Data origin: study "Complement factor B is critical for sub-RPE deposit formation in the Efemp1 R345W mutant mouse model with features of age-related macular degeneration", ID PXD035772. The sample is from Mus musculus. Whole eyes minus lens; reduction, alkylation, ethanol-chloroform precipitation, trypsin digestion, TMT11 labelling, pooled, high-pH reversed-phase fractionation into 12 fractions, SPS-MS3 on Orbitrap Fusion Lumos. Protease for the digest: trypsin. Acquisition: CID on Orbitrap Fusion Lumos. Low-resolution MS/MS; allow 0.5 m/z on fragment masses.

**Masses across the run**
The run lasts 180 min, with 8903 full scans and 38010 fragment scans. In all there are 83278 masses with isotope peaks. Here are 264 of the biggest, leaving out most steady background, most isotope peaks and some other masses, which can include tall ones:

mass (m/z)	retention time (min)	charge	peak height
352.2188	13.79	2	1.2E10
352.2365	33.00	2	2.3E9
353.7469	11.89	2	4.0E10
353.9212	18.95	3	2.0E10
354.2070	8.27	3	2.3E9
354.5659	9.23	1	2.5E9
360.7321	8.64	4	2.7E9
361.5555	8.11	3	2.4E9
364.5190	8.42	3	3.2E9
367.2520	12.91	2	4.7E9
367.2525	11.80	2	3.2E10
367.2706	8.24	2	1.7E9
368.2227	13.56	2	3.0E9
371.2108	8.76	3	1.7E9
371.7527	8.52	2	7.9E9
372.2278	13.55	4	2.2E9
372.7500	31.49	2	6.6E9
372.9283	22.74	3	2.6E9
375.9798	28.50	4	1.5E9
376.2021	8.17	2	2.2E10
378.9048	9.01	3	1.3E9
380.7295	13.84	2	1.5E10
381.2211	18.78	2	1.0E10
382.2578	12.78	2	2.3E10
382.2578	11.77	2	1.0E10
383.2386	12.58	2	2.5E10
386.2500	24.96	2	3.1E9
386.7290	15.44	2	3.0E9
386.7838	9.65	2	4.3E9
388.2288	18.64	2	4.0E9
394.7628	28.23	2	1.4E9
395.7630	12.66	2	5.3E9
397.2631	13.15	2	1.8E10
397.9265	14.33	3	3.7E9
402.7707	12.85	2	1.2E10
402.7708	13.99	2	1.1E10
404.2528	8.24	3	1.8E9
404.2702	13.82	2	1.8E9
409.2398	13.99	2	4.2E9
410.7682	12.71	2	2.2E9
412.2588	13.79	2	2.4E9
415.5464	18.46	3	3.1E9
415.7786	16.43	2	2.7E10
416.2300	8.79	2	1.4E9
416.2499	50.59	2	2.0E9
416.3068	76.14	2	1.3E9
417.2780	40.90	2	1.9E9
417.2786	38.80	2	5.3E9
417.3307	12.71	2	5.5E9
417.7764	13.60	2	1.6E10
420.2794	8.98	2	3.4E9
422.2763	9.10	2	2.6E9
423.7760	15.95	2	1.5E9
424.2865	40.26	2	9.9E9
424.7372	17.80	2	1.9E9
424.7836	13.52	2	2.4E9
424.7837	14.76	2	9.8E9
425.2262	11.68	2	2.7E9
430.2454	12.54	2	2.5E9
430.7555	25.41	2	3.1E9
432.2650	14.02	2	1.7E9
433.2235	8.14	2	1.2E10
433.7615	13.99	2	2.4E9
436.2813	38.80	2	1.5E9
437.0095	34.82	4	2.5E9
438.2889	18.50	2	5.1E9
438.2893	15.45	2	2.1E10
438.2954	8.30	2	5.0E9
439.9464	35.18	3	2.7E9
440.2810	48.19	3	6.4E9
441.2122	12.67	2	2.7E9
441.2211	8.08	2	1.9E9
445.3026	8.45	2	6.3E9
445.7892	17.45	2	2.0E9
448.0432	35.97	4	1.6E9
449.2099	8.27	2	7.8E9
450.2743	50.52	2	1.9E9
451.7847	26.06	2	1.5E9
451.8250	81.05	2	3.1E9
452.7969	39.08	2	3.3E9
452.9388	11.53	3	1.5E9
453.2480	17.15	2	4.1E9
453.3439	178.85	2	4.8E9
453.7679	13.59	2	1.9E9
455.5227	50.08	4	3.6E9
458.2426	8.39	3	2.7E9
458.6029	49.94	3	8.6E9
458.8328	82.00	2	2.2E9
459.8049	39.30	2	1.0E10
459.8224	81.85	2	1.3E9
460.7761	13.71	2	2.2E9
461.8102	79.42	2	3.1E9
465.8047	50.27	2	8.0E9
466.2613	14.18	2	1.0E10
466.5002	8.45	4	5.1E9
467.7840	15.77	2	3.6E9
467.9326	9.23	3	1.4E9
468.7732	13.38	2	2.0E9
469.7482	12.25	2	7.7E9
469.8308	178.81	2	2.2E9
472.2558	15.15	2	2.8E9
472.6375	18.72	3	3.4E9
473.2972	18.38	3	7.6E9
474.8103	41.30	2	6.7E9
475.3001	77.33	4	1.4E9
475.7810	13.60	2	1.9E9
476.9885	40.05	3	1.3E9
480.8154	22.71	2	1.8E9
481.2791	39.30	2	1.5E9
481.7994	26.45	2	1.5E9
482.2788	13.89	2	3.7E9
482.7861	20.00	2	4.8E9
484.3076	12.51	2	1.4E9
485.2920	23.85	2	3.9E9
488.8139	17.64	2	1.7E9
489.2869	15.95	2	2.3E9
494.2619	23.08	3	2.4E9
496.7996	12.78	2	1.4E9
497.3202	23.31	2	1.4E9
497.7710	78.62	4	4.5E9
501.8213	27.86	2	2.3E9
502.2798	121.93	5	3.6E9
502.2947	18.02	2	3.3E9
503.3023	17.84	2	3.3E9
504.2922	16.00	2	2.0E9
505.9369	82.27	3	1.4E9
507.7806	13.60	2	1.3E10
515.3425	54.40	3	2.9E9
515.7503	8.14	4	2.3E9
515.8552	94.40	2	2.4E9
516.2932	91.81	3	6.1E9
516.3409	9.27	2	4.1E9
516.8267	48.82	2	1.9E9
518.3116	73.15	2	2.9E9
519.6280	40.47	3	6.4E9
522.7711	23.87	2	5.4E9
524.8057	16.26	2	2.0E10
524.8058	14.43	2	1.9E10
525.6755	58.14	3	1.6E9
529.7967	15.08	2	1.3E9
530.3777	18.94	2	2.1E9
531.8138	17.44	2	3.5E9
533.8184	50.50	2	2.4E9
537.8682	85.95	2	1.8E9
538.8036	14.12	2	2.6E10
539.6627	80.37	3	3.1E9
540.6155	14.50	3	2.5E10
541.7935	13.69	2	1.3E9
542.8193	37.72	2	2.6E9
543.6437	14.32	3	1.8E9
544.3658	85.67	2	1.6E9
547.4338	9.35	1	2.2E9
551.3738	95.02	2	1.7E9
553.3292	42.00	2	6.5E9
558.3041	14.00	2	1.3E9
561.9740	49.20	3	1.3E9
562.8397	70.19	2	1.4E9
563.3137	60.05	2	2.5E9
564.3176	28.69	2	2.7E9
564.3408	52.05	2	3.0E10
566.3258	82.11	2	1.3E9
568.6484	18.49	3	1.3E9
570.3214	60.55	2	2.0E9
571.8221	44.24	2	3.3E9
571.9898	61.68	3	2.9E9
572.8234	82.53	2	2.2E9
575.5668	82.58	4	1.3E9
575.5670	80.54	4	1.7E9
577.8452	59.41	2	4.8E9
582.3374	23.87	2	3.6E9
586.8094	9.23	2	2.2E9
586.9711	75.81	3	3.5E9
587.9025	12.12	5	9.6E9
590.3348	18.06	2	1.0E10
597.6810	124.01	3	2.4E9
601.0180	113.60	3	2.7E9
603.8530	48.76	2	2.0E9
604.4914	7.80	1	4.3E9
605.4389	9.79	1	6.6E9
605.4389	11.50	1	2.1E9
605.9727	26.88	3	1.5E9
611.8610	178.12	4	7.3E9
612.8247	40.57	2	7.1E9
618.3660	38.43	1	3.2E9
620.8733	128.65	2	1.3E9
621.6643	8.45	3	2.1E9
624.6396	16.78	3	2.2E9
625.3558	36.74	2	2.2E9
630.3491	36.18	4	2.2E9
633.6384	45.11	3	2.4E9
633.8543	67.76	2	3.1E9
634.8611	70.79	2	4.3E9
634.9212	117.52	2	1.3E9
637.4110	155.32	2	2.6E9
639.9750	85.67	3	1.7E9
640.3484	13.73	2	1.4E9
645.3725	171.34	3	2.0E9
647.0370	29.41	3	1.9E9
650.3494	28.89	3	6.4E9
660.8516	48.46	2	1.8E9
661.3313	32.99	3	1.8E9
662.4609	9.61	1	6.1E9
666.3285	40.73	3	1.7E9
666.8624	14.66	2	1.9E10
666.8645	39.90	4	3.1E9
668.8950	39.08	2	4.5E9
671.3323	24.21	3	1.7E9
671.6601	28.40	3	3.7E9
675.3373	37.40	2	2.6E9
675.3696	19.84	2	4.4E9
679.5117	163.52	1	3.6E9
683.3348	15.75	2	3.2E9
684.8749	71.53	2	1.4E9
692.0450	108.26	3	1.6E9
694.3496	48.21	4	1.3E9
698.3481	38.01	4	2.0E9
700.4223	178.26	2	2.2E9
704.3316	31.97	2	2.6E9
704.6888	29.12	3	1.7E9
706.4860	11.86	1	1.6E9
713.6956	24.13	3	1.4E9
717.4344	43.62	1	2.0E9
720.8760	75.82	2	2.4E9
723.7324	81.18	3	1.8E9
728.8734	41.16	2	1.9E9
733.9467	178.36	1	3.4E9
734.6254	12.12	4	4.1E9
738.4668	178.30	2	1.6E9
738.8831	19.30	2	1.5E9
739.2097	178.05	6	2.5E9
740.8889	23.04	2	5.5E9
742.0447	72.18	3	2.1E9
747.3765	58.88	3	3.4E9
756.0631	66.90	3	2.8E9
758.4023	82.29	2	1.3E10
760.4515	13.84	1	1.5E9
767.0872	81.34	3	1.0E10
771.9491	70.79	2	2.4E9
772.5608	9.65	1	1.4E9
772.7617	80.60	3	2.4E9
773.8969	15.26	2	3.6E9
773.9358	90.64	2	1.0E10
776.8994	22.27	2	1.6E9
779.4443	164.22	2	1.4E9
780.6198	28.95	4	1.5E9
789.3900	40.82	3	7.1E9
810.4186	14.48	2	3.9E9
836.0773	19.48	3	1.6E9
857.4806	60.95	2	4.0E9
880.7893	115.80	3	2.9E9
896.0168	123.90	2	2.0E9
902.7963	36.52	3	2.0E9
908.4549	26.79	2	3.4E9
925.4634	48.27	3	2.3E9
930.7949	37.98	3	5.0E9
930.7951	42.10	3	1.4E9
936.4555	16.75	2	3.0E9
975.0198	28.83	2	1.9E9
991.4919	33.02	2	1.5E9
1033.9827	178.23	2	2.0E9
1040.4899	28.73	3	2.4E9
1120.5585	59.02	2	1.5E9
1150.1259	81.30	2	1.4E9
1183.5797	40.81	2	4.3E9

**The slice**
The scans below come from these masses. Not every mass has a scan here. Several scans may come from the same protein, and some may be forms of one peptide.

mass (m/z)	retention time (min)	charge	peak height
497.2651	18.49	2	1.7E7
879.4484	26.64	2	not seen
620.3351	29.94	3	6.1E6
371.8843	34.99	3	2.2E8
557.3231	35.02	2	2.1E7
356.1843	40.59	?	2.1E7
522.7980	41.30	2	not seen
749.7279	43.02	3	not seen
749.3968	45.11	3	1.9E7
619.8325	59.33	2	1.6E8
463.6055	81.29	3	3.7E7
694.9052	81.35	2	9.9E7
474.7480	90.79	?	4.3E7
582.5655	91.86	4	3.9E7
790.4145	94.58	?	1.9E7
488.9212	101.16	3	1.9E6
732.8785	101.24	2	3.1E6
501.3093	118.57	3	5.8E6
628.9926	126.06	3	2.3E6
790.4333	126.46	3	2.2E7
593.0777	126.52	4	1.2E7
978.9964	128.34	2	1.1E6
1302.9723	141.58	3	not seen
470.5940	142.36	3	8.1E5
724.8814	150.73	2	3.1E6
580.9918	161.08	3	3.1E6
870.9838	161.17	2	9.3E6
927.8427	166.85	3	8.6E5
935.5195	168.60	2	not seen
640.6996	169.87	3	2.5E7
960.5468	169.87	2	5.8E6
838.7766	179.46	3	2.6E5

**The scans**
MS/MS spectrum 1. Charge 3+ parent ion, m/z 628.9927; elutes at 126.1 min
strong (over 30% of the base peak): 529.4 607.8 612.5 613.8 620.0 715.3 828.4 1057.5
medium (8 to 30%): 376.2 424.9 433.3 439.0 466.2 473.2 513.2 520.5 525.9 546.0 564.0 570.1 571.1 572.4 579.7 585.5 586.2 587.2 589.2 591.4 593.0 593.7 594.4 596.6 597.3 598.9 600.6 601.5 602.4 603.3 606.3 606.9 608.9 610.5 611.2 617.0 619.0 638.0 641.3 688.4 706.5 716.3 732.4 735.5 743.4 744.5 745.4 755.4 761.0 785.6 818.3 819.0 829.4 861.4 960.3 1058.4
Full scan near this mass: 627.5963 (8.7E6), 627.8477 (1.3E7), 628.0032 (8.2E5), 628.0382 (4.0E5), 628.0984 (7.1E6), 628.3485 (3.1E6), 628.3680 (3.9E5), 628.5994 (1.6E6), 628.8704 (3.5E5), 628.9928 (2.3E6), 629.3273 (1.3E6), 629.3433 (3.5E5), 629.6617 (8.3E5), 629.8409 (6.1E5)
Marked peaks:
  466.2 y4
  603.3 y5 +H
  732.4 y6 +E
  861.4 y7 +E
  1057.5 y9 +PV
  529.4 y9++
  473.2 b2 +(tmt)-NE
  715.3 b4 +LE
  828.4 b5 +I
  716.3 b4 13C
  829.4 b5 13C
  1058.4 y9 13C
Likeliest peptide: (tmt)-NELEIPVEEHSFGR, probability 99%
Source protein: Unconventional myosin-Ib (Myo1b, P46735)

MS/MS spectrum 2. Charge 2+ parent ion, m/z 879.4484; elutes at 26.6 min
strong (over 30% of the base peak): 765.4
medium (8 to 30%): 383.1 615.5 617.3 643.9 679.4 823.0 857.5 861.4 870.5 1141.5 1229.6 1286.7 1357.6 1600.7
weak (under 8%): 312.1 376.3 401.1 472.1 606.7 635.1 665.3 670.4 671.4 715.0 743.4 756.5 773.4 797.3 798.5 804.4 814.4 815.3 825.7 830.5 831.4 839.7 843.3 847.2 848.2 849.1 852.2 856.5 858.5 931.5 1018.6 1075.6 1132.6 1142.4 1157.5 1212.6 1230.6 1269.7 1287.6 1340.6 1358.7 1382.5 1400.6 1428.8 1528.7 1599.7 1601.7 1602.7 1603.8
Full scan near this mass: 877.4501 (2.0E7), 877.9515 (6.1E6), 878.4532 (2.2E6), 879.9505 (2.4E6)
Marked peaks:
  376.3 y1 +K(tmt)
  617.3 y4 +PGS
  773.4 y5 +R
  931.5 y7 +GT
  1018.6 y8 +S
  1075.6 y9 +G
  1132.6 y10 +G
  1229.6 y11 +P
  615.5 y11++
  1286.7 y12 +G
  643.9 y12++
  1357.6 y13 +A
  679.4 y13++
  1428.8 y14 +A
  715.0 y14++
  765.4 y15++ +T
  823.0 y16++ +D
  401.1 b4
  472.1 b5 +A
  1141.5 b13
  1382.5 b16 +PGS
  856.5 y6-H2O
  857.5 y6-NH3
  1212.6 y11-NH3
  1269.7 y12-NH3
  1340.6 y13-NH3
  312.1 b3-H2O
  383.1 b4-H2O
  665.3 b8-H2O
  870.5 prec-H2O++
  858.5 y6-NH3 13C
  1142.4 b13 13C
  1230.6 y11 13C
  1287.6 y12 13C
  1358.7 y13 13C
Likeliest peptide: (ac)-ADTAAGPGGSGTRPGSK(tmt), probability 99%
Source protein: Transcription initiation factor TFIID subunit 8 (Taf8, Q9EQH4)

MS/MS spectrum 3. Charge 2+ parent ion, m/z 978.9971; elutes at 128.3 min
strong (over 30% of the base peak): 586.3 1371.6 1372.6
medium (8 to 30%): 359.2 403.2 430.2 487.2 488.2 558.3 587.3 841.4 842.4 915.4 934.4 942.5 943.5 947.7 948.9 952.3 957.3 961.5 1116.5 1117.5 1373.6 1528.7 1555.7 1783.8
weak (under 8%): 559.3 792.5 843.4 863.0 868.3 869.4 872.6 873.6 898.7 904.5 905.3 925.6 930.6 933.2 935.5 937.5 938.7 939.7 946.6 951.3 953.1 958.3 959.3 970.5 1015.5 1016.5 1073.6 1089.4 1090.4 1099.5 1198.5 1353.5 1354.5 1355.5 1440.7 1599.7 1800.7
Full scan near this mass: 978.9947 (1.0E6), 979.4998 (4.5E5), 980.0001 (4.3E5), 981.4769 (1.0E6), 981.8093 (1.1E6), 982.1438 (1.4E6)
Marked peaks:
  403.2 y3 +LDR
  841.4 y7
  942.5 y8 +T
  1089.4 y9 +F
  1371.6 y12 +PGQ
  359.2 b1 +(tmt)-E
  430.2 b2 +A
  487.2 b3 +G
  586.3 b4 +V
  868.3 b7 +PGQ
  1015.5 b8 +F
  1116.5 b9 +T
  1353.5 y12-H2O
  1354.5 y12-NH3
  1099.5 b9-NH3
  558.3 a4
  488.2 b3 13C
  587.3 b4 13C
  1090.4 y9 13C
  1355.5 y12-NH3 13C
Likeliest peptide: (tmt)-EAGVPGQFTPPEDLDR, probability 99%
Source protein: 2-(3-amino-3-carboxypropyl)histidine synthase subunit 2 (Dph2, Q9CR25)

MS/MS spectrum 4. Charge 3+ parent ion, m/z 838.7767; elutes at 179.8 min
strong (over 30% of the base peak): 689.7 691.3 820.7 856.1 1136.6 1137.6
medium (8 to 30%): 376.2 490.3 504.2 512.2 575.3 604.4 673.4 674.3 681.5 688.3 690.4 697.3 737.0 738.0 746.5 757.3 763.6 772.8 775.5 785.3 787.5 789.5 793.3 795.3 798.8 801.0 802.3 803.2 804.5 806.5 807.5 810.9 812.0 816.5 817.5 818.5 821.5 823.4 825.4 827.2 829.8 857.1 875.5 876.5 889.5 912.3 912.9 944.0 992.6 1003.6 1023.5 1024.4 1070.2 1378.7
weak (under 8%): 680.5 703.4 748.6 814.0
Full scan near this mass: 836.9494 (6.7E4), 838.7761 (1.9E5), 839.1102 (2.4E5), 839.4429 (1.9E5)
Marked peaks:
  376.2 y1 +K(tmt)
  490.3 y2 +N
  604.4 y3 +N
  691.3 y4 +S
  804.5 y5 +I
  875.5 y6 +A
  1003.6 y7 +Q
  1378.7 y10 +PM(ox)M
  689.7 y10++
  746.5 y11++ +L
  748.6 b4
  876.5 b5 +Q
  1023.5 b6 +F
  1136.6 b7 +L
  820.7 b11++
  856.1 b12++ +A
  912.9 b13++ +I
  1070.2 b16++ +SNN
  673.4 y4-H2O
  674.3 y4-NH3
  787.5 y5-NH3
  1024.4 b6 13C
  1137.6 b7 13C
Likeliest peptide: (tmt)-IEFEQFLPM(ox)MQAISNNK(tmt), probability 70% / (tmt)-IEFEQFLPMM(ox)QAISNNK(tmt), probability 25%
The fragments leave the site open.
Source protein: Myosin light chain 1/3, skeletal muscle isoform (Myl1, P05977)

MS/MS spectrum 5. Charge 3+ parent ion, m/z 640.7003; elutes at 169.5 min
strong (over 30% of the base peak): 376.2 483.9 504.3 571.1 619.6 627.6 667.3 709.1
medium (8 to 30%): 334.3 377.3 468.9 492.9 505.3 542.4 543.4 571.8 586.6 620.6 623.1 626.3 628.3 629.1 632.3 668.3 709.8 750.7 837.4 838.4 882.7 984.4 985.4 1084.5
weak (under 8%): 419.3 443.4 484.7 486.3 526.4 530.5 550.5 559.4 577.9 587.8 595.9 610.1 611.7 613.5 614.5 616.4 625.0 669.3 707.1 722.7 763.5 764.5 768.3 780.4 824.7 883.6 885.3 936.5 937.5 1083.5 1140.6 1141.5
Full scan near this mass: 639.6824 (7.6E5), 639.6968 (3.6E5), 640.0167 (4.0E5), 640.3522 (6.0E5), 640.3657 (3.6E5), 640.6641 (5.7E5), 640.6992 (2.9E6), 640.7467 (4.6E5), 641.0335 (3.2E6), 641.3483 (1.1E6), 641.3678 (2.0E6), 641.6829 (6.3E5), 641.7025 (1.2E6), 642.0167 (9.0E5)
Marked peaks:
  376.2 y1 +K(tmt)
  504.3 y2 +Q
  667.3 y3 +Y
  334.3 y3++
  780.4 y4 +L
  837.4 y5 +G
  419.3 y5++
  936.5 y6 +V
  468.9 y6++
  626.3 y9++ +DTV
  885.3 b6
  443.4 b6++
  984.4 b7 +V
  492.9 b7++
  1083.5 b8 +V
  542.4 b8++
  1140.6 b9 +G
  571.1 b9++
  627.6 b10++ +L
  709.1 b11++ +Y
  486.3 y2-H2O
  483.9 b7-H2O++
  377.3 y1 13C
  505.3 y2 13C
  838.4 y5 13C
  937.5 y6 13C
Likeliest peptide: (tmt)-DPLNDTVVGLYQK(tmt), probability 99%
Source protein: Myosin-8 (Myh8, P13542)

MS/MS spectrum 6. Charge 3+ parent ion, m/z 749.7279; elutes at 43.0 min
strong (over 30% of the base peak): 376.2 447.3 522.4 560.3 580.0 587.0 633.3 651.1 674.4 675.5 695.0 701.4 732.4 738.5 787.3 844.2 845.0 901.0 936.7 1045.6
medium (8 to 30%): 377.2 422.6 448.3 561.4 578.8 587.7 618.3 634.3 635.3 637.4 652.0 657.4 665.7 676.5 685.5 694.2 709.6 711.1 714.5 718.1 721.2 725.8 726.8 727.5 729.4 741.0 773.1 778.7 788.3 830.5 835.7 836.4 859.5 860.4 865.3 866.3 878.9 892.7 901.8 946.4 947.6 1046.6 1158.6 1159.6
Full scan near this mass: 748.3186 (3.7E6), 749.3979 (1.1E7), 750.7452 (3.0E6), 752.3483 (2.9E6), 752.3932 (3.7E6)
Marked peaks:
  376.2 y1 +K(tmt)
  447.3 y2 +A
  560.3 y3 +L
  674.4 y4 +N
  859.5 y6 +NA
  946.4 y7 +S
  714.5 b4
  522.4 b7++ +EAE
  587.0 b8++ +E
  651.1 b9++ +Q(deam)
  695.0 b10++ +S
  787.3 b12++ +NA
  844.2 b13++ +N
  901.0 b14++ +L
  936.7 b15++ +A
  657.4 y4-NH3
  727.5 y5-H2O
  377.2 y1 13C
  448.3 y2 13C
Likeliest peptide: (tmt)-RQAEEAEEQ(deam)SNANLAK(tmt), probability 50% / (tmt)-RQAEEAEEQSN(deam)ANLAK(tmt), probability 25% / (tmt)-RQAEEAEEQSNAN(deam)LAK(tmt), probability 10% / (tmt)-RQ(deam)AEEAEEQSNANLAK(tmt), probability 5%
The fragments leave the site open.
Source protein: Myosin-8 (Myh8, P13542)

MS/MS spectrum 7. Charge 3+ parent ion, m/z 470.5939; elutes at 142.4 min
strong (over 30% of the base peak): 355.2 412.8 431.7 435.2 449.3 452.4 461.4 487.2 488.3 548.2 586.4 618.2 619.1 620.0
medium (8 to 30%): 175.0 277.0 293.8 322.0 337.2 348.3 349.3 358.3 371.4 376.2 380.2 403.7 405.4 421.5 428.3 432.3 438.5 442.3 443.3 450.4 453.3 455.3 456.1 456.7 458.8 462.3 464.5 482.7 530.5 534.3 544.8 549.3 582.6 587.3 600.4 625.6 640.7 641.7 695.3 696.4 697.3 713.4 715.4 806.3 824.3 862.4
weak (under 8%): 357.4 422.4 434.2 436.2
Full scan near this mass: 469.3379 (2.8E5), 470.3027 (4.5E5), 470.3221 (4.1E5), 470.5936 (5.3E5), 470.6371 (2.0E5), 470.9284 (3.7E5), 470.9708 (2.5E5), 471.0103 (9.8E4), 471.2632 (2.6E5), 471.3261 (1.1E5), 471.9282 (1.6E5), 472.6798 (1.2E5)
Marked peaks:
  175.0 y1 +R
  322.0 y2 +M(ox)
  435.2 y3 +I
  548.2 y4 +L
  695.3 y5 +M(ox)
  348.3 y5++
  824.3 y6 +E
  412.8 y6++
  487.2 b3 +(tmt)-SAV
  586.4 b4 +V
  715.4 b5 +E
  358.3 b5++
  862.4 b6 +M(ox)
  431.7 b6++
  544.8 b8++ +LI
  618.2 b9++ +M(ox)
  697.3 b5-H2O
  464.5 prec-H2O+++
  436.2 y3 13C
  549.3 y4 13C
  587.3 b4 13C
  696.4 y5 13C
Likeliest peptide: (tmt)-SAVVEM(ox)LIM(ox)R, probability 99%
Source protein: Scaffold protein ILK (Ilk, O55222)

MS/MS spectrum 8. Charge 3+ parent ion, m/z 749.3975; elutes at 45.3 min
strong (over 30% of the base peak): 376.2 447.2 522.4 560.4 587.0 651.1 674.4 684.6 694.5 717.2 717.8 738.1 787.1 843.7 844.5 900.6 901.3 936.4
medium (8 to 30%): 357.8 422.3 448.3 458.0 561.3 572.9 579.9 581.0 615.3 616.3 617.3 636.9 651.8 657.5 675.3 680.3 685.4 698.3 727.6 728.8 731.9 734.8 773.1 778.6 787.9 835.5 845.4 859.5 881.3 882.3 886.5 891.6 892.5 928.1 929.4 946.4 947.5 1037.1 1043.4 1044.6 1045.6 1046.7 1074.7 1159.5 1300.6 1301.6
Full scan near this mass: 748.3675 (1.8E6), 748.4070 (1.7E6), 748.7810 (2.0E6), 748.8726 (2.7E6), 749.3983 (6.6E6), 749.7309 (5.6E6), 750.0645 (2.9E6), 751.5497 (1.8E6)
Marked peaks:
  376.2 y1 +K(tmt)
  447.2 y2 +A
  560.4 y3 +L
  674.4 y4 +N
  859.5 y6 +NA
  946.4 y7 +S
  1074.7 y8 +Q
  357.8 b4++
  422.3 b5++ +E
  458.0 b6++ +A
  1043.4 b7 +E
  522.4 b7++
  587.0 b8++ +E
  1300.6 b9 +Q
  651.1 b9++
  694.5 b10++ +S
  787.1 b12++ +NA
  843.7 b13++ +N
  900.6 b14++ +L
  936.4 b15++ +A
  891.6 b14-H2O++
  886.5 a6
  448.3 y2 13C
  561.3 y3 13C
  675.3 y4 13C
  947.5 y7 13C
  1301.6 b9 13C
Likeliest peptide: (tmt)-RQAEEAEEQSNANLAK(tmt), probability 99%
Source protein: Myosin-8 (Myh8, P13542)

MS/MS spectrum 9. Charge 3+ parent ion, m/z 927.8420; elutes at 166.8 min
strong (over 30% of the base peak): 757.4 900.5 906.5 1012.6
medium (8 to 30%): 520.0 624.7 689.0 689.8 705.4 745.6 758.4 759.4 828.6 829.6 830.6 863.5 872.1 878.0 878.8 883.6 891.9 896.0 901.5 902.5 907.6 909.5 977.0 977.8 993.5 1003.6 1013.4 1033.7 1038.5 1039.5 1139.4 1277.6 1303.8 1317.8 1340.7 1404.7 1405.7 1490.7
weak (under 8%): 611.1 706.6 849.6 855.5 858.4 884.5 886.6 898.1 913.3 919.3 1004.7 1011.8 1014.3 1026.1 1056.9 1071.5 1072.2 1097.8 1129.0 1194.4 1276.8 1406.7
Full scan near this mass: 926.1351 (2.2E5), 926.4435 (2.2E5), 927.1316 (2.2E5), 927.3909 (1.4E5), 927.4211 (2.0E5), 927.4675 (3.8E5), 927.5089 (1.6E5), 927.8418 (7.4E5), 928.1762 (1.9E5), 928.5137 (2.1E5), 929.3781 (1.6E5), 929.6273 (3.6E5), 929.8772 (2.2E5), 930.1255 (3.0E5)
Marked peaks:
  919.3 y8
  1194.4 y10 +QM(ox)
  1404.7 y12 +PI
  872.1 y15++ +PIQ
  705.4 b4
  520.0 b7++ +PVH
  624.7 b9++ +PI
  689.0 b10++ +Q
  1139.4 b18++
  1303.8 b21++ +TVQ
  1038.5 b7 or y18++
  1405.7 y12 13C
Likeliest peptide: (tmt)-TVFQPVHPIQPIQM(ox)PAFTTVQR isolated at M+1, probability 80% / (tmt)-TVFQPVHPIQP(ox)IQMPAFTTVQR isolated at M+1, probability 5%
The fragments leave the site open.
Source protein: CCR4-NOT transcription complex subunit 10 (Cnot10, Q8BH15)

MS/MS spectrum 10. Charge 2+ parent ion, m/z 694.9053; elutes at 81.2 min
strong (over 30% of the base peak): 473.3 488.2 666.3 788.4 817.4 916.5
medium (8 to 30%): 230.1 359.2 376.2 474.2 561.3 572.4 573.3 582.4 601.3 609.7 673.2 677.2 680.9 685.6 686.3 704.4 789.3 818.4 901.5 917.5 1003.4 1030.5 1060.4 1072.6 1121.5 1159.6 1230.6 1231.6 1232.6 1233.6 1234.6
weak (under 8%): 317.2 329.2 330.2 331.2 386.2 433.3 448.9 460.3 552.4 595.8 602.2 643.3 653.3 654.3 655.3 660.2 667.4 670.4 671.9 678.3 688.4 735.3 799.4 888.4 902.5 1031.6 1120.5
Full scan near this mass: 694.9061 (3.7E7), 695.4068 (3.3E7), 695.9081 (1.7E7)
Marked peaks:
  376.2 y1 +K(tmt)
  473.3 y2 +P
  572.4 y3 +V
  788.4 y5 +SE
  901.5 y6 +I
  1030.5 y7 +E
  359.2 b1 +(tmt)-E
  488.2 b2 +E
  601.3 b3 +I
  688.4 b4 +S
  817.4 b5 +E
  916.5 b6 +V
  670.4 b4-H2O
  799.4 b5-H2O
  331.2 a1
  460.3 a2
  888.4 a6
  474.2 y2 13C
  602.2 b3 13C
  789.3 y5 13C
  818.4 b5 13C
  902.5 y6 13C
  917.5 b6 13C
  1031.6 y7 13C
Likeliest peptide: (tmt)-EEISEVPK(tmt), probability 99%
Source protein: SWI/SNF complex subunit SMARCC2 (Smarcc2, Q6PDG5)

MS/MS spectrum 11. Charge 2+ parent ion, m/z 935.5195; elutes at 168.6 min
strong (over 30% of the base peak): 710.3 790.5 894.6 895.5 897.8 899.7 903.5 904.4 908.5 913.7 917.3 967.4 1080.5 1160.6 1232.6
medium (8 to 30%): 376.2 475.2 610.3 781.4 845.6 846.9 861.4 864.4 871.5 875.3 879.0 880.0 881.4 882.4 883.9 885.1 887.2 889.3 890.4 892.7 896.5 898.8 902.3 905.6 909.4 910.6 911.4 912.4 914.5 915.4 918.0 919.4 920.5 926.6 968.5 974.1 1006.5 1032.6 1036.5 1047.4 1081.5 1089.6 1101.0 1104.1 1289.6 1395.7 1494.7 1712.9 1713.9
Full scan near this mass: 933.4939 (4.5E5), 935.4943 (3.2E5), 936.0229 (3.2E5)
Marked peaks:
  376.2 y1 +K(tmt)
  475.2 y2 +V
  790.5 y5 +PFA
  903.5 y6 +L
  1032.6 y7 +E
  1089.6 y8 +G
  1160.6 y9 +A
  1289.6 y10 +E
  710.3 b4
  781.4 b5 +A
  967.4 b7 +GE
  1080.5 b8 +L
  1395.7 b11 +PFA
  1494.7 b12 +V
  926.6 prec-H2O++
  904.4 y6 13C
  968.5 b7 13C
  1081.5 b8 13C
Likeliest peptide: (tmt)-TSYEAGELPFAVK(tmt), probability 99%
Source protein: Stonin-1 (Ston1, Q8CDJ8)

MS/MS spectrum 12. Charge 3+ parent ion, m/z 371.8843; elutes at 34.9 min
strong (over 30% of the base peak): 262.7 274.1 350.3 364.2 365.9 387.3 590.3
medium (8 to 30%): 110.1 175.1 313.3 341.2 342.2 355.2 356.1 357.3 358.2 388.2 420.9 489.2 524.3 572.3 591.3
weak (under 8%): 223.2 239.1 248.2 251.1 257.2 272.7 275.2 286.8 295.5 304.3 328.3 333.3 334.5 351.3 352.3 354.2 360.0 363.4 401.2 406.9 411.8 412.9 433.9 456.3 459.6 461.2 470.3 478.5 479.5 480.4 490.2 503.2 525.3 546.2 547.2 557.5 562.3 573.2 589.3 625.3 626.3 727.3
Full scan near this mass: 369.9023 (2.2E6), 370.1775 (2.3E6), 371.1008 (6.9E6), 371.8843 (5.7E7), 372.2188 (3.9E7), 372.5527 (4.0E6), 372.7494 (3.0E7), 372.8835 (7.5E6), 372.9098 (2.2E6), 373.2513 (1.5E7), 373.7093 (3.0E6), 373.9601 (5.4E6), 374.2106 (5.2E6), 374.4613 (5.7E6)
Marked peaks:
  175.1 y1 +R
  274.1 y2 +V
  387.3 y3 +I
  524.3 y4 +H
  262.7 y4++
  625.3 y5 +T
  313.3 y5++
  489.2 b3 +(tmt)-AGM
  590.3 b4 +T
  727.3 b5 +H
  364.2 b5++
  420.9 b6++ +I
  470.3 b7++ +V
  257.2 y2-NH3
  572.3 b4-H2O
  355.2 b5-H2O++
  365.9 prec-H2O+++
  110.1 imm. H
  388.2 y3 13C
  490.2 b3 13C
  525.3 y4 13C
  573.2 b4-H2O 13C
  591.3 b4 13C
  626.3 y5 13C
Likeliest peptide: (tmt)-AGMTHIVR, probability 99%
Source protein: Large ribosomal subunit protein uL3 (Rpl3, P27659)

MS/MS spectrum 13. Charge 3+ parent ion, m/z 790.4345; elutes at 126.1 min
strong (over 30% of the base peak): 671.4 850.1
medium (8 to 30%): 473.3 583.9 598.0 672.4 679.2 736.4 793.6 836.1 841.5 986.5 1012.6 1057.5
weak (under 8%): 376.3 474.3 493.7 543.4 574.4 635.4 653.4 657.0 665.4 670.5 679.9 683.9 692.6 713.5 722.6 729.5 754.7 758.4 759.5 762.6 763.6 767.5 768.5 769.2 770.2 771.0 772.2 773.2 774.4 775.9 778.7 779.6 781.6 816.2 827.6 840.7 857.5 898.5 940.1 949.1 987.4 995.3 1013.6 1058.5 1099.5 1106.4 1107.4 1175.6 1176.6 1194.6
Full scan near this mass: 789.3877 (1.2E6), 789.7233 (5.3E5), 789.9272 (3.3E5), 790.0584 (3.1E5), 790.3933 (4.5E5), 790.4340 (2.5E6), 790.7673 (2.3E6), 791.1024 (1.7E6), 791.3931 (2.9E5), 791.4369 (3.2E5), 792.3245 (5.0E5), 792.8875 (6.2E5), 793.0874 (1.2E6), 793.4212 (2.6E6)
Marked peaks:
  376.3 y1 +K(tmt)
  473.3 y2 +P
  574.4 y3 +T
  671.4 y4 +P
  1012.6 y7 +NNL
  1175.6 y8 +Y
  657.0 y9++ +H
  692.6 y10++ +A
  543.4 b3 +(tmt)-SLL
  729.5 b5 +EG
  857.5 b6 +Q
  986.5 b7 +E
  1057.5 b8 +A
  1194.6 b9 +H
  598.0 b9++
  736.4 b11++ +YN
  793.6 b12++ +N
  850.1 b13++ +L
  949.1 b15++ +PT
  653.4 y4-H2O
  679.2 b10++ or y16-H2O+++
  474.3 y2 13C
  987.4 b7 13C
  1013.6 y7 13C
  1058.5 b8 13C
Likeliest peptide: (tmt)-SLLEGQEAHYNNLPTPK(tmt), probability 99%
Source protein: Keratin, type I cytoskeletal 19 (Krt19, P19001) (or a close relative)

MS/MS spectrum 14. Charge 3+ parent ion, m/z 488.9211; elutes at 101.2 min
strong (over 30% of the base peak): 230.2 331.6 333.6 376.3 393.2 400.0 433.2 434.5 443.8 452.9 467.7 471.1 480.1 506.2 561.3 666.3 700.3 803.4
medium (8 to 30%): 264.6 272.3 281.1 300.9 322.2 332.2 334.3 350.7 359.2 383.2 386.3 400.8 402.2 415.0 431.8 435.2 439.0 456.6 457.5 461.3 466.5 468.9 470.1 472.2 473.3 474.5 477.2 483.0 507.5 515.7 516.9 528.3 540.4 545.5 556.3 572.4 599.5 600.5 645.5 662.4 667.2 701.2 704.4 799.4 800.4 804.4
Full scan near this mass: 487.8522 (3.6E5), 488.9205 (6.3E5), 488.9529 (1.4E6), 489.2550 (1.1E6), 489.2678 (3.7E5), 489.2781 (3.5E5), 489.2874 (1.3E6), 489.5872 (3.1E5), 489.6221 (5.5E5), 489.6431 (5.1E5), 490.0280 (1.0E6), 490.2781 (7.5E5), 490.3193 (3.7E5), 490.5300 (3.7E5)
Marked peaks:
  322.2 y2 +M(ox)R
  435.2 y3 +I
  506.2 y4 +A
  666.3 y5 +C(cam)
  333.6 y5++
  383.2 y6++ +V
  561.3 y10++
  528.3 b3 +(tmt)-NLA
  700.3 b5 +GD
  350.7 b5++
  799.4 b6 +V
  400.0 b6++
  480.1 b7++ +C(cam)
  515.7 b8++ +A
  572.4 b9++ +I
  667.2 y5 13C
  701.2 b5 13C
  800.4 b6 13C
Likeliest peptide: (tmt)-NLAGDVC(cam)AIM(ox)R, probability 99%
Source protein: SWI/SNF complex subunit SMARCC2 (Smarcc2, Q6PDG5)

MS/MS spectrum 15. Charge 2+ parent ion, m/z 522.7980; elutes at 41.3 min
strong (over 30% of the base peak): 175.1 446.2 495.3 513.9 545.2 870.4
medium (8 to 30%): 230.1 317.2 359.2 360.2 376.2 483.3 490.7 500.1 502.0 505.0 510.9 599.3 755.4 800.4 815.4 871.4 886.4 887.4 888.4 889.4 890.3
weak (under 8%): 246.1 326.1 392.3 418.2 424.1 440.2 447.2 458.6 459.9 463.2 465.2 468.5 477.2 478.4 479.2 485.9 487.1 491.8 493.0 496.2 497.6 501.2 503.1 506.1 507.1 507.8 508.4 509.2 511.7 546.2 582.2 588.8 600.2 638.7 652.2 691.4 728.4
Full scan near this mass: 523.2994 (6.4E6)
Marked peaks:
  175.1 y1 +R
  500.1 y4 +PLD
  599.3 y5 +V
  728.4 y6 +E
  317.2 b1 +(tmt)-S
  446.2 b2 +E
  545.2 b3 +V
  755.4 b5 +PL
  870.4 b6 +D
  483.3 y4-NH3
  582.2 y5-NH3
  418.2 a2
  513.9 prec-H2O++
  447.2 b2 13C
  501.2 y4 13C
  546.2 b3 13C
  600.2 y5 13C
  871.4 b6 13C
Likeliest peptide: (tmt)-SEVPLDR, probability 90%
Source protein: Engulfment and cell motility protein 3 (Elmo3, Q8BYZ7)

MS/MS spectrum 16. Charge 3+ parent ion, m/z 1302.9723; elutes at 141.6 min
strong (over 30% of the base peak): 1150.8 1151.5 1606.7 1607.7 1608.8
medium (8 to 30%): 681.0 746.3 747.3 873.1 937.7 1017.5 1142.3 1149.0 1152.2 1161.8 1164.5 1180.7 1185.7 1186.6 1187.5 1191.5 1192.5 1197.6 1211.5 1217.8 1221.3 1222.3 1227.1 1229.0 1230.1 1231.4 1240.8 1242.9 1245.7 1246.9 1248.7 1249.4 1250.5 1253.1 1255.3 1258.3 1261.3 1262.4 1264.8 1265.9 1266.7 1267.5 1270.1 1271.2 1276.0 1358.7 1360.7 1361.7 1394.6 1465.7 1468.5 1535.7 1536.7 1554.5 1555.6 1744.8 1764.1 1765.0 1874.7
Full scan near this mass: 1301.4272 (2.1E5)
Marked peaks:
  746.3 y5
  1017.5 y8 +AAE
  1164.5 y9 +M(ox)
  1360.7 y11 +PV
  681.0 y11++
  1744.8 y15
  873.1 y15++
  937.7 y16++ +E
  1150.8 y20++
  1191.5 b8
  1248.7 b9 +G
  1535.7 b12 +SEA
  1606.7 b13 +A
  747.3 y5 13C
  1361.7 y11 13C
Likeliest peptide: (tmt)-DYVQSQLQGSEAAPETVEPSEAPVM(ox)AAEPTGDK(tmt) isolated at M+1, probability 85%
Source protein: Thioredoxin domain-containing protein 5 (Txndc5, Q91W90)

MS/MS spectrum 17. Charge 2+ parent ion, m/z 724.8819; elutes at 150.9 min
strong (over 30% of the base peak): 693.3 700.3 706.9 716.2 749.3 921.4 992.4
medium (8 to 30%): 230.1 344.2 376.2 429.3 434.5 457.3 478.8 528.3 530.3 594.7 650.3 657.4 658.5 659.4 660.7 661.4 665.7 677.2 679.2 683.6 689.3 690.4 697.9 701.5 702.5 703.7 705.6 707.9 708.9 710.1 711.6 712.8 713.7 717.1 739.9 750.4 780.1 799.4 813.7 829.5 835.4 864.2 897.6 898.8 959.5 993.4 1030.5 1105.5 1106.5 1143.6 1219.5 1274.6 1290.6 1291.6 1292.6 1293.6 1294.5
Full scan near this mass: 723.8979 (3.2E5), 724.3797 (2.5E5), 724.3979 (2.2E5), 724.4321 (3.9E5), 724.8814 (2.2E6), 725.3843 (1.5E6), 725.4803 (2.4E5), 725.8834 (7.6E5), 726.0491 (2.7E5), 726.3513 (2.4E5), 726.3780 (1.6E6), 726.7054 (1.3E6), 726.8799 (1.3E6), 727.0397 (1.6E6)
Against scan 14, the neutral mass is about 15.99 Da lighter. The peaks in common include that scan's b3, b5 and b6. Moved by the same mass: that scan's y5 to 650.3.
Marked peaks:
  650.3 y5
  749.3 y6 +V
  921.4 y8 +GD
  992.4 y9 +A
  1105.5 y10 +L
  344.2 b1 +(tmt)-N
  457.3 b2 +L
  528.3 b3 +A
  700.3 b5 +GD
  799.4 b6 +V
  959.5 b7 +C(cam)
  1030.5 b8 +A
  1143.6 b9 +I
  1274.6 b10 +M
  429.3 a2
  716.2 prec-H2O++
  701.5 b5 13C
  750.4 y6 13C
  993.4 y9 13C
  1106.5 y10 13C
Likeliest peptide: (tmt)-NLAGDVC(cam)AIMR, probability 99%
Source protein: SWI/SNF complex subunit SMARCC2 (Smarcc2, Q6PDG5)

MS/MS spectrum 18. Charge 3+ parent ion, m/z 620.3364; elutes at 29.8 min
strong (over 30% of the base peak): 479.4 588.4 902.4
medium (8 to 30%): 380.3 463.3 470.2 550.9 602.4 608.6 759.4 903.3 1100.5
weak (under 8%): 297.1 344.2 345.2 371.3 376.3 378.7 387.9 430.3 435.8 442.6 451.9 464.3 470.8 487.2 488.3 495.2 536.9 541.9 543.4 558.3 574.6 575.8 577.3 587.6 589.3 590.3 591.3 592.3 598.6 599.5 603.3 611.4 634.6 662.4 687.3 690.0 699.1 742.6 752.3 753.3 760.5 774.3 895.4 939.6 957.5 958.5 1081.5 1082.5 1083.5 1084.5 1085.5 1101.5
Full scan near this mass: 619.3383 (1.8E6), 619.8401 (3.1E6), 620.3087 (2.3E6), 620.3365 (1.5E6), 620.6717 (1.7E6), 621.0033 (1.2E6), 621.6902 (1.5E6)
Marked peaks:
  376.3 y1 +K(tmt)
  463.3 y2 +S
  591.3 y3 +Q
  662.4 y4 +A
  759.4 y5 +P
  380.3 y5++
  957.5 y7 +PT
  479.4 y7++
  543.4 y8++ +Q
  430.3 b2 +(tmt)-AE
  558.3 b3 +Q
  687.3 b4 +E
  774.3 b5 +S
  902.4 b6 +Q
  1100.5 b8 +PT
  550.9 b8++
  470.2 y7-H2O++
  1082.5 b8-H2O
  464.3 y2 13C
  760.5 y5 13C
  903.3 b6 13C
  958.5 y7 13C
  1101.5 b8 13C
Likeliest peptide: (tmt)-AEQESQPTPAQSK(tmt), probability 99%
Source protein: Synaptotagmin-like protein 1 (Sytl1, Q99N80)

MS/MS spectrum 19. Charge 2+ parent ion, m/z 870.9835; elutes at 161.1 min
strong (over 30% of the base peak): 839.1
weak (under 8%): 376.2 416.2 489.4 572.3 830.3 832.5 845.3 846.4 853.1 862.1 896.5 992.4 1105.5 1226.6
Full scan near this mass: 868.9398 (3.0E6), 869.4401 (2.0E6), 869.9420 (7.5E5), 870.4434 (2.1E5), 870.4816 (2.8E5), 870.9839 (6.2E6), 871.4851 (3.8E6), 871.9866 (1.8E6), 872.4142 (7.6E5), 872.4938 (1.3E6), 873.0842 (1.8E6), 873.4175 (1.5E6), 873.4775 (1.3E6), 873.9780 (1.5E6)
Marked peaks:
  376.2 y1 +K(tmt)
  489.4 y2 +L
  896.5 y5 +FIM(ox)
  1226.6 y8 +TND
  416.2 b2 +(tmt)-GE
  845.3 b6
  992.4 b7 +F
  1105.5 b8 +I
  862.1 prec-H2O++
  846.4 b6 13C
Likeliest peptide: (tmt)-GEVTNDFIM(ox)LK(tmt), probability 90%
Source protein: Large ribosomal subunit protein uL3 (Rpl3, P27659)

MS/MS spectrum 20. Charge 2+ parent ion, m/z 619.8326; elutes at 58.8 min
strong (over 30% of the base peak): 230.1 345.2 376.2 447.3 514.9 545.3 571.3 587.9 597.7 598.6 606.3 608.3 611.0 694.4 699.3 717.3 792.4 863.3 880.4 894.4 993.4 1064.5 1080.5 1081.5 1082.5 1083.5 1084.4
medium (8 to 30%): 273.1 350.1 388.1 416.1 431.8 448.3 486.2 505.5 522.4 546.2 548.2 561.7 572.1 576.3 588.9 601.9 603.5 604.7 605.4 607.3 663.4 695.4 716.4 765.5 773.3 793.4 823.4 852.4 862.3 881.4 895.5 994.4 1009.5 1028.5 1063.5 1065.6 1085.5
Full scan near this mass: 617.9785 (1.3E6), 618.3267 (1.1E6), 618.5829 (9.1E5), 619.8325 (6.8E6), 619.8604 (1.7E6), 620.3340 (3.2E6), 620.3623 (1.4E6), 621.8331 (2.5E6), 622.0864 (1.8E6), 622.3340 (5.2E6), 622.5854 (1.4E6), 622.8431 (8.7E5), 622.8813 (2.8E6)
Marked peaks:
  522.4 y4
  694.4 y6 +AT
  823.4 y7 +E
  894.4 y8 +A
  345.2 b1 +(tmt)-D
  416.1 b2 +A
  545.3 b3 +E
  717.3 b5 +AT
  880.4 b6 +Y
  993.4 b7 +L
  1064.5 b8 +A
  699.3 b5-H2O
  862.3 b6-H2O
  388.1 a2
  852.4 a6
  611.0 prec-H2O++
  546.2 b3 13C
  695.4 y6 13C
  881.4 b6 13C
  895.5 y8 13C
  994.4 b7 13C
  1065.6 b8 13C
Likeliest peptide: (tmt)-DAEATYLAR, probability 99%
Source protein: Keratin, type I cytoskeletal 19 (Krt19, P19001) (or a close relative)

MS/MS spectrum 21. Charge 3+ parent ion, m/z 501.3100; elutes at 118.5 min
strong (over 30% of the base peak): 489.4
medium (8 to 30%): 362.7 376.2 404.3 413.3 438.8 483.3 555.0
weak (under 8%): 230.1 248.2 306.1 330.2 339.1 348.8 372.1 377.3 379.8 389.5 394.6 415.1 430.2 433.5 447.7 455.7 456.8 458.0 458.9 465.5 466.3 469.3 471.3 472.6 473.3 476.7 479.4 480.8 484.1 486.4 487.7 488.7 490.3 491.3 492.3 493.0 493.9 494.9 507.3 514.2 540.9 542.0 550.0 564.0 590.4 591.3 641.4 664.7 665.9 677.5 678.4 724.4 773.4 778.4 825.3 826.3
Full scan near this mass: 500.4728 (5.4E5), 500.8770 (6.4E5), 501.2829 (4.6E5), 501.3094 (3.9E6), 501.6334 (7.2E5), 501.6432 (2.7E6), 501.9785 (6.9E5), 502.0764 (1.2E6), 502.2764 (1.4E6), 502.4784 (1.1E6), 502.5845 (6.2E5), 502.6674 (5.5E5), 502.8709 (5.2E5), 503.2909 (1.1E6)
Marked peaks:
  376.2 y1 +K(tmt)
  489.4 y2 +L
  590.4 y3 +T
  677.5 y4 +S
  778.4 y5 +T
  494.9 y7++ +PL
  514.2 b2 +(tmt)-HF
  724.4 b4 +PL
  362.7 b4++
  825.3 b5 +T
  413.3 b5++
  456.8 b6++ +S
  507.3 b7++ +T
  564.0 b8++ +L
  404.3 b5-H2O++
  555.0 b8-H2O++
  377.3 y1 13C
  490.3 y2 13C
  591.3 y3 13C
  678.4 y4 13C
  826.3 b5 13C
Likeliest peptide: (tmt)-HFPLTSTLK(tmt), probability 99%
Source protein: Chitinase-like protein 3 (Chil3, O35744)

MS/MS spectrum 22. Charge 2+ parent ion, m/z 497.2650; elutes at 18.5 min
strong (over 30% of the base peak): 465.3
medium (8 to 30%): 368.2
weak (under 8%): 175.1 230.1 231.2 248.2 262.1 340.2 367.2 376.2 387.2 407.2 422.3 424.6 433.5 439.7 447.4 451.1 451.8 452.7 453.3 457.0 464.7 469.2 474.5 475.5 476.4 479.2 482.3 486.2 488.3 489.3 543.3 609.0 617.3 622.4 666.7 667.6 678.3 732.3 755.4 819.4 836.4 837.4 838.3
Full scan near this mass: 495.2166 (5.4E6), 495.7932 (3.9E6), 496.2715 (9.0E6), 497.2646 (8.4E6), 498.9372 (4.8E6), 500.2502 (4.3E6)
Marked peaks: -
Likeliest peptide: unknown

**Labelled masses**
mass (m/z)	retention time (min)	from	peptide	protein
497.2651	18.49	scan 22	unlabelled	-
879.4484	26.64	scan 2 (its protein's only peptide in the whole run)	(ac)-ADTAAGPGGSGTRPGSK(tmt)	Taf8 (rests on one peptide)
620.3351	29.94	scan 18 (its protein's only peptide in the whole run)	(tmt)-AEQESQPTPAQSK(tmt)	Sytl1 (rests on one peptide)
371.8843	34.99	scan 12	(tmt)-AGMTHIVR	Rpl3
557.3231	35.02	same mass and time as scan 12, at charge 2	(tmt)-AGMTHIVR	Rpl3
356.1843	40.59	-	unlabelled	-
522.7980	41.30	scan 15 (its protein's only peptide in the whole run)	(tmt)-SEVPLDR	Elmo3 (rests on one peptide)
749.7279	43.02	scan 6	(tmt)-RQAEEAEEQ(deam)SNANLAK(tmt) (site uncertain)	Myh8
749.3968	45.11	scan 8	(tmt)-RQAEEAEEQSNANLAK(tmt)	Myh8
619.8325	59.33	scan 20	(tmt)-DAEATYLAR	Krt19 (or a close relative)
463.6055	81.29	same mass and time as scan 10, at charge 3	(tmt)-EEISEVPK(tmt)	Smarcc2
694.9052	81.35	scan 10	(tmt)-EEISEVPK(tmt)	Smarcc2
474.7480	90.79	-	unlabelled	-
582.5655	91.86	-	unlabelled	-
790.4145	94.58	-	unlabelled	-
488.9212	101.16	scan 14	(tmt)-NLAGDVC(cam)AIM(ox)R	Smarcc2
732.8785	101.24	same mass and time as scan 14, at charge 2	(tmt)-NLAGDVC(cam)AIM(ox)R	Smarcc2
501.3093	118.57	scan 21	(tmt)-HFPLTSTLK(tmt)	Chil3
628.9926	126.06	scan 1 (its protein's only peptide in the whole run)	(tmt)-NELEIPVEEHSFGR	Myo1b (rests on one peptide)
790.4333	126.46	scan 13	(tmt)-SLLEGQEAHYNNLPTPK(tmt)	Krt19 (or a close relative)
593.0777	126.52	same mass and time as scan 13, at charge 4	(tmt)-SLLEGQEAHYNNLPTPK(tmt)	Krt19 (or a close relative)
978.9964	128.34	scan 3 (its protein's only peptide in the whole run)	(tmt)-EAGVPGQFTPPEDLDR	Dph2 (rests on one peptide)
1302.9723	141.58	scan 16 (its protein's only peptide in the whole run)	(tmt)-DYVQSQLQGSEAAPETVEPSEAPVM(ox)AAEPTGDK(tmt) isolated at M+1	Txndc5 (rests on one peptide)
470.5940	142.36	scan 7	(tmt)-SAVVEM(ox)LIM(ox)R	Ilk
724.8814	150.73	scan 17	(tmt)-NLAGDVC(cam)AIMR	Smarcc2
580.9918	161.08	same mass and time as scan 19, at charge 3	(tmt)-GEVTNDFIM(ox)LK(tmt)	Rpl3
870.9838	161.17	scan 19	(tmt)-GEVTNDFIM(ox)LK(tmt)	Rpl3
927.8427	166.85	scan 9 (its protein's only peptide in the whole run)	(tmt)-TVFQPVHPIQPIQM(ox)PAFTTVQR isolated at M+1 (site uncertain)	Cnot10 (rests on one peptide)
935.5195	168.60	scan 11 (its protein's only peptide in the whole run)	(tmt)-TSYEAGELPFAVK(tmt)	Ston1 (rests on one peptide)
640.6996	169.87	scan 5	(tmt)-DPLNDTVVGLYQK(tmt)	Myh8
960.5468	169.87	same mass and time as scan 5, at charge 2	(tmt)-DPLNDTVVGLYQK(tmt)	Myh8
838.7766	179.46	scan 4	(tmt)-IEFEQFLPM(ox)MQAISNNK(tmt) (site uncertain)	Myl1

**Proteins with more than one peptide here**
- Scans 5, 6 and 8: 2 peptides of Myosin-8 (Myh8, P13542). These scans cover residues 602-614 and 1883-1898 of its 1937 residues.
- Scans 10, 14 and 17: 2 peptides of SWI/SNF complex subunit SMARCC2 (Smarcc2, Q6PDG5). These scans cover residues 489-499 and 788-795 of its 1213 residues.
- Scans 12 and 19: 2 peptides of Large ribosomal subunit protein uL3 (Rpl3, P27659). These scans cover residues 51-58 and 324-334 of its 403 residues.
- Scans 13 and 20: 2 peptides of Keratin, type I cytoskeletal 19 (Krt19, P19001). These scans cover residues 269-277 and 385-401 of its 403 residues.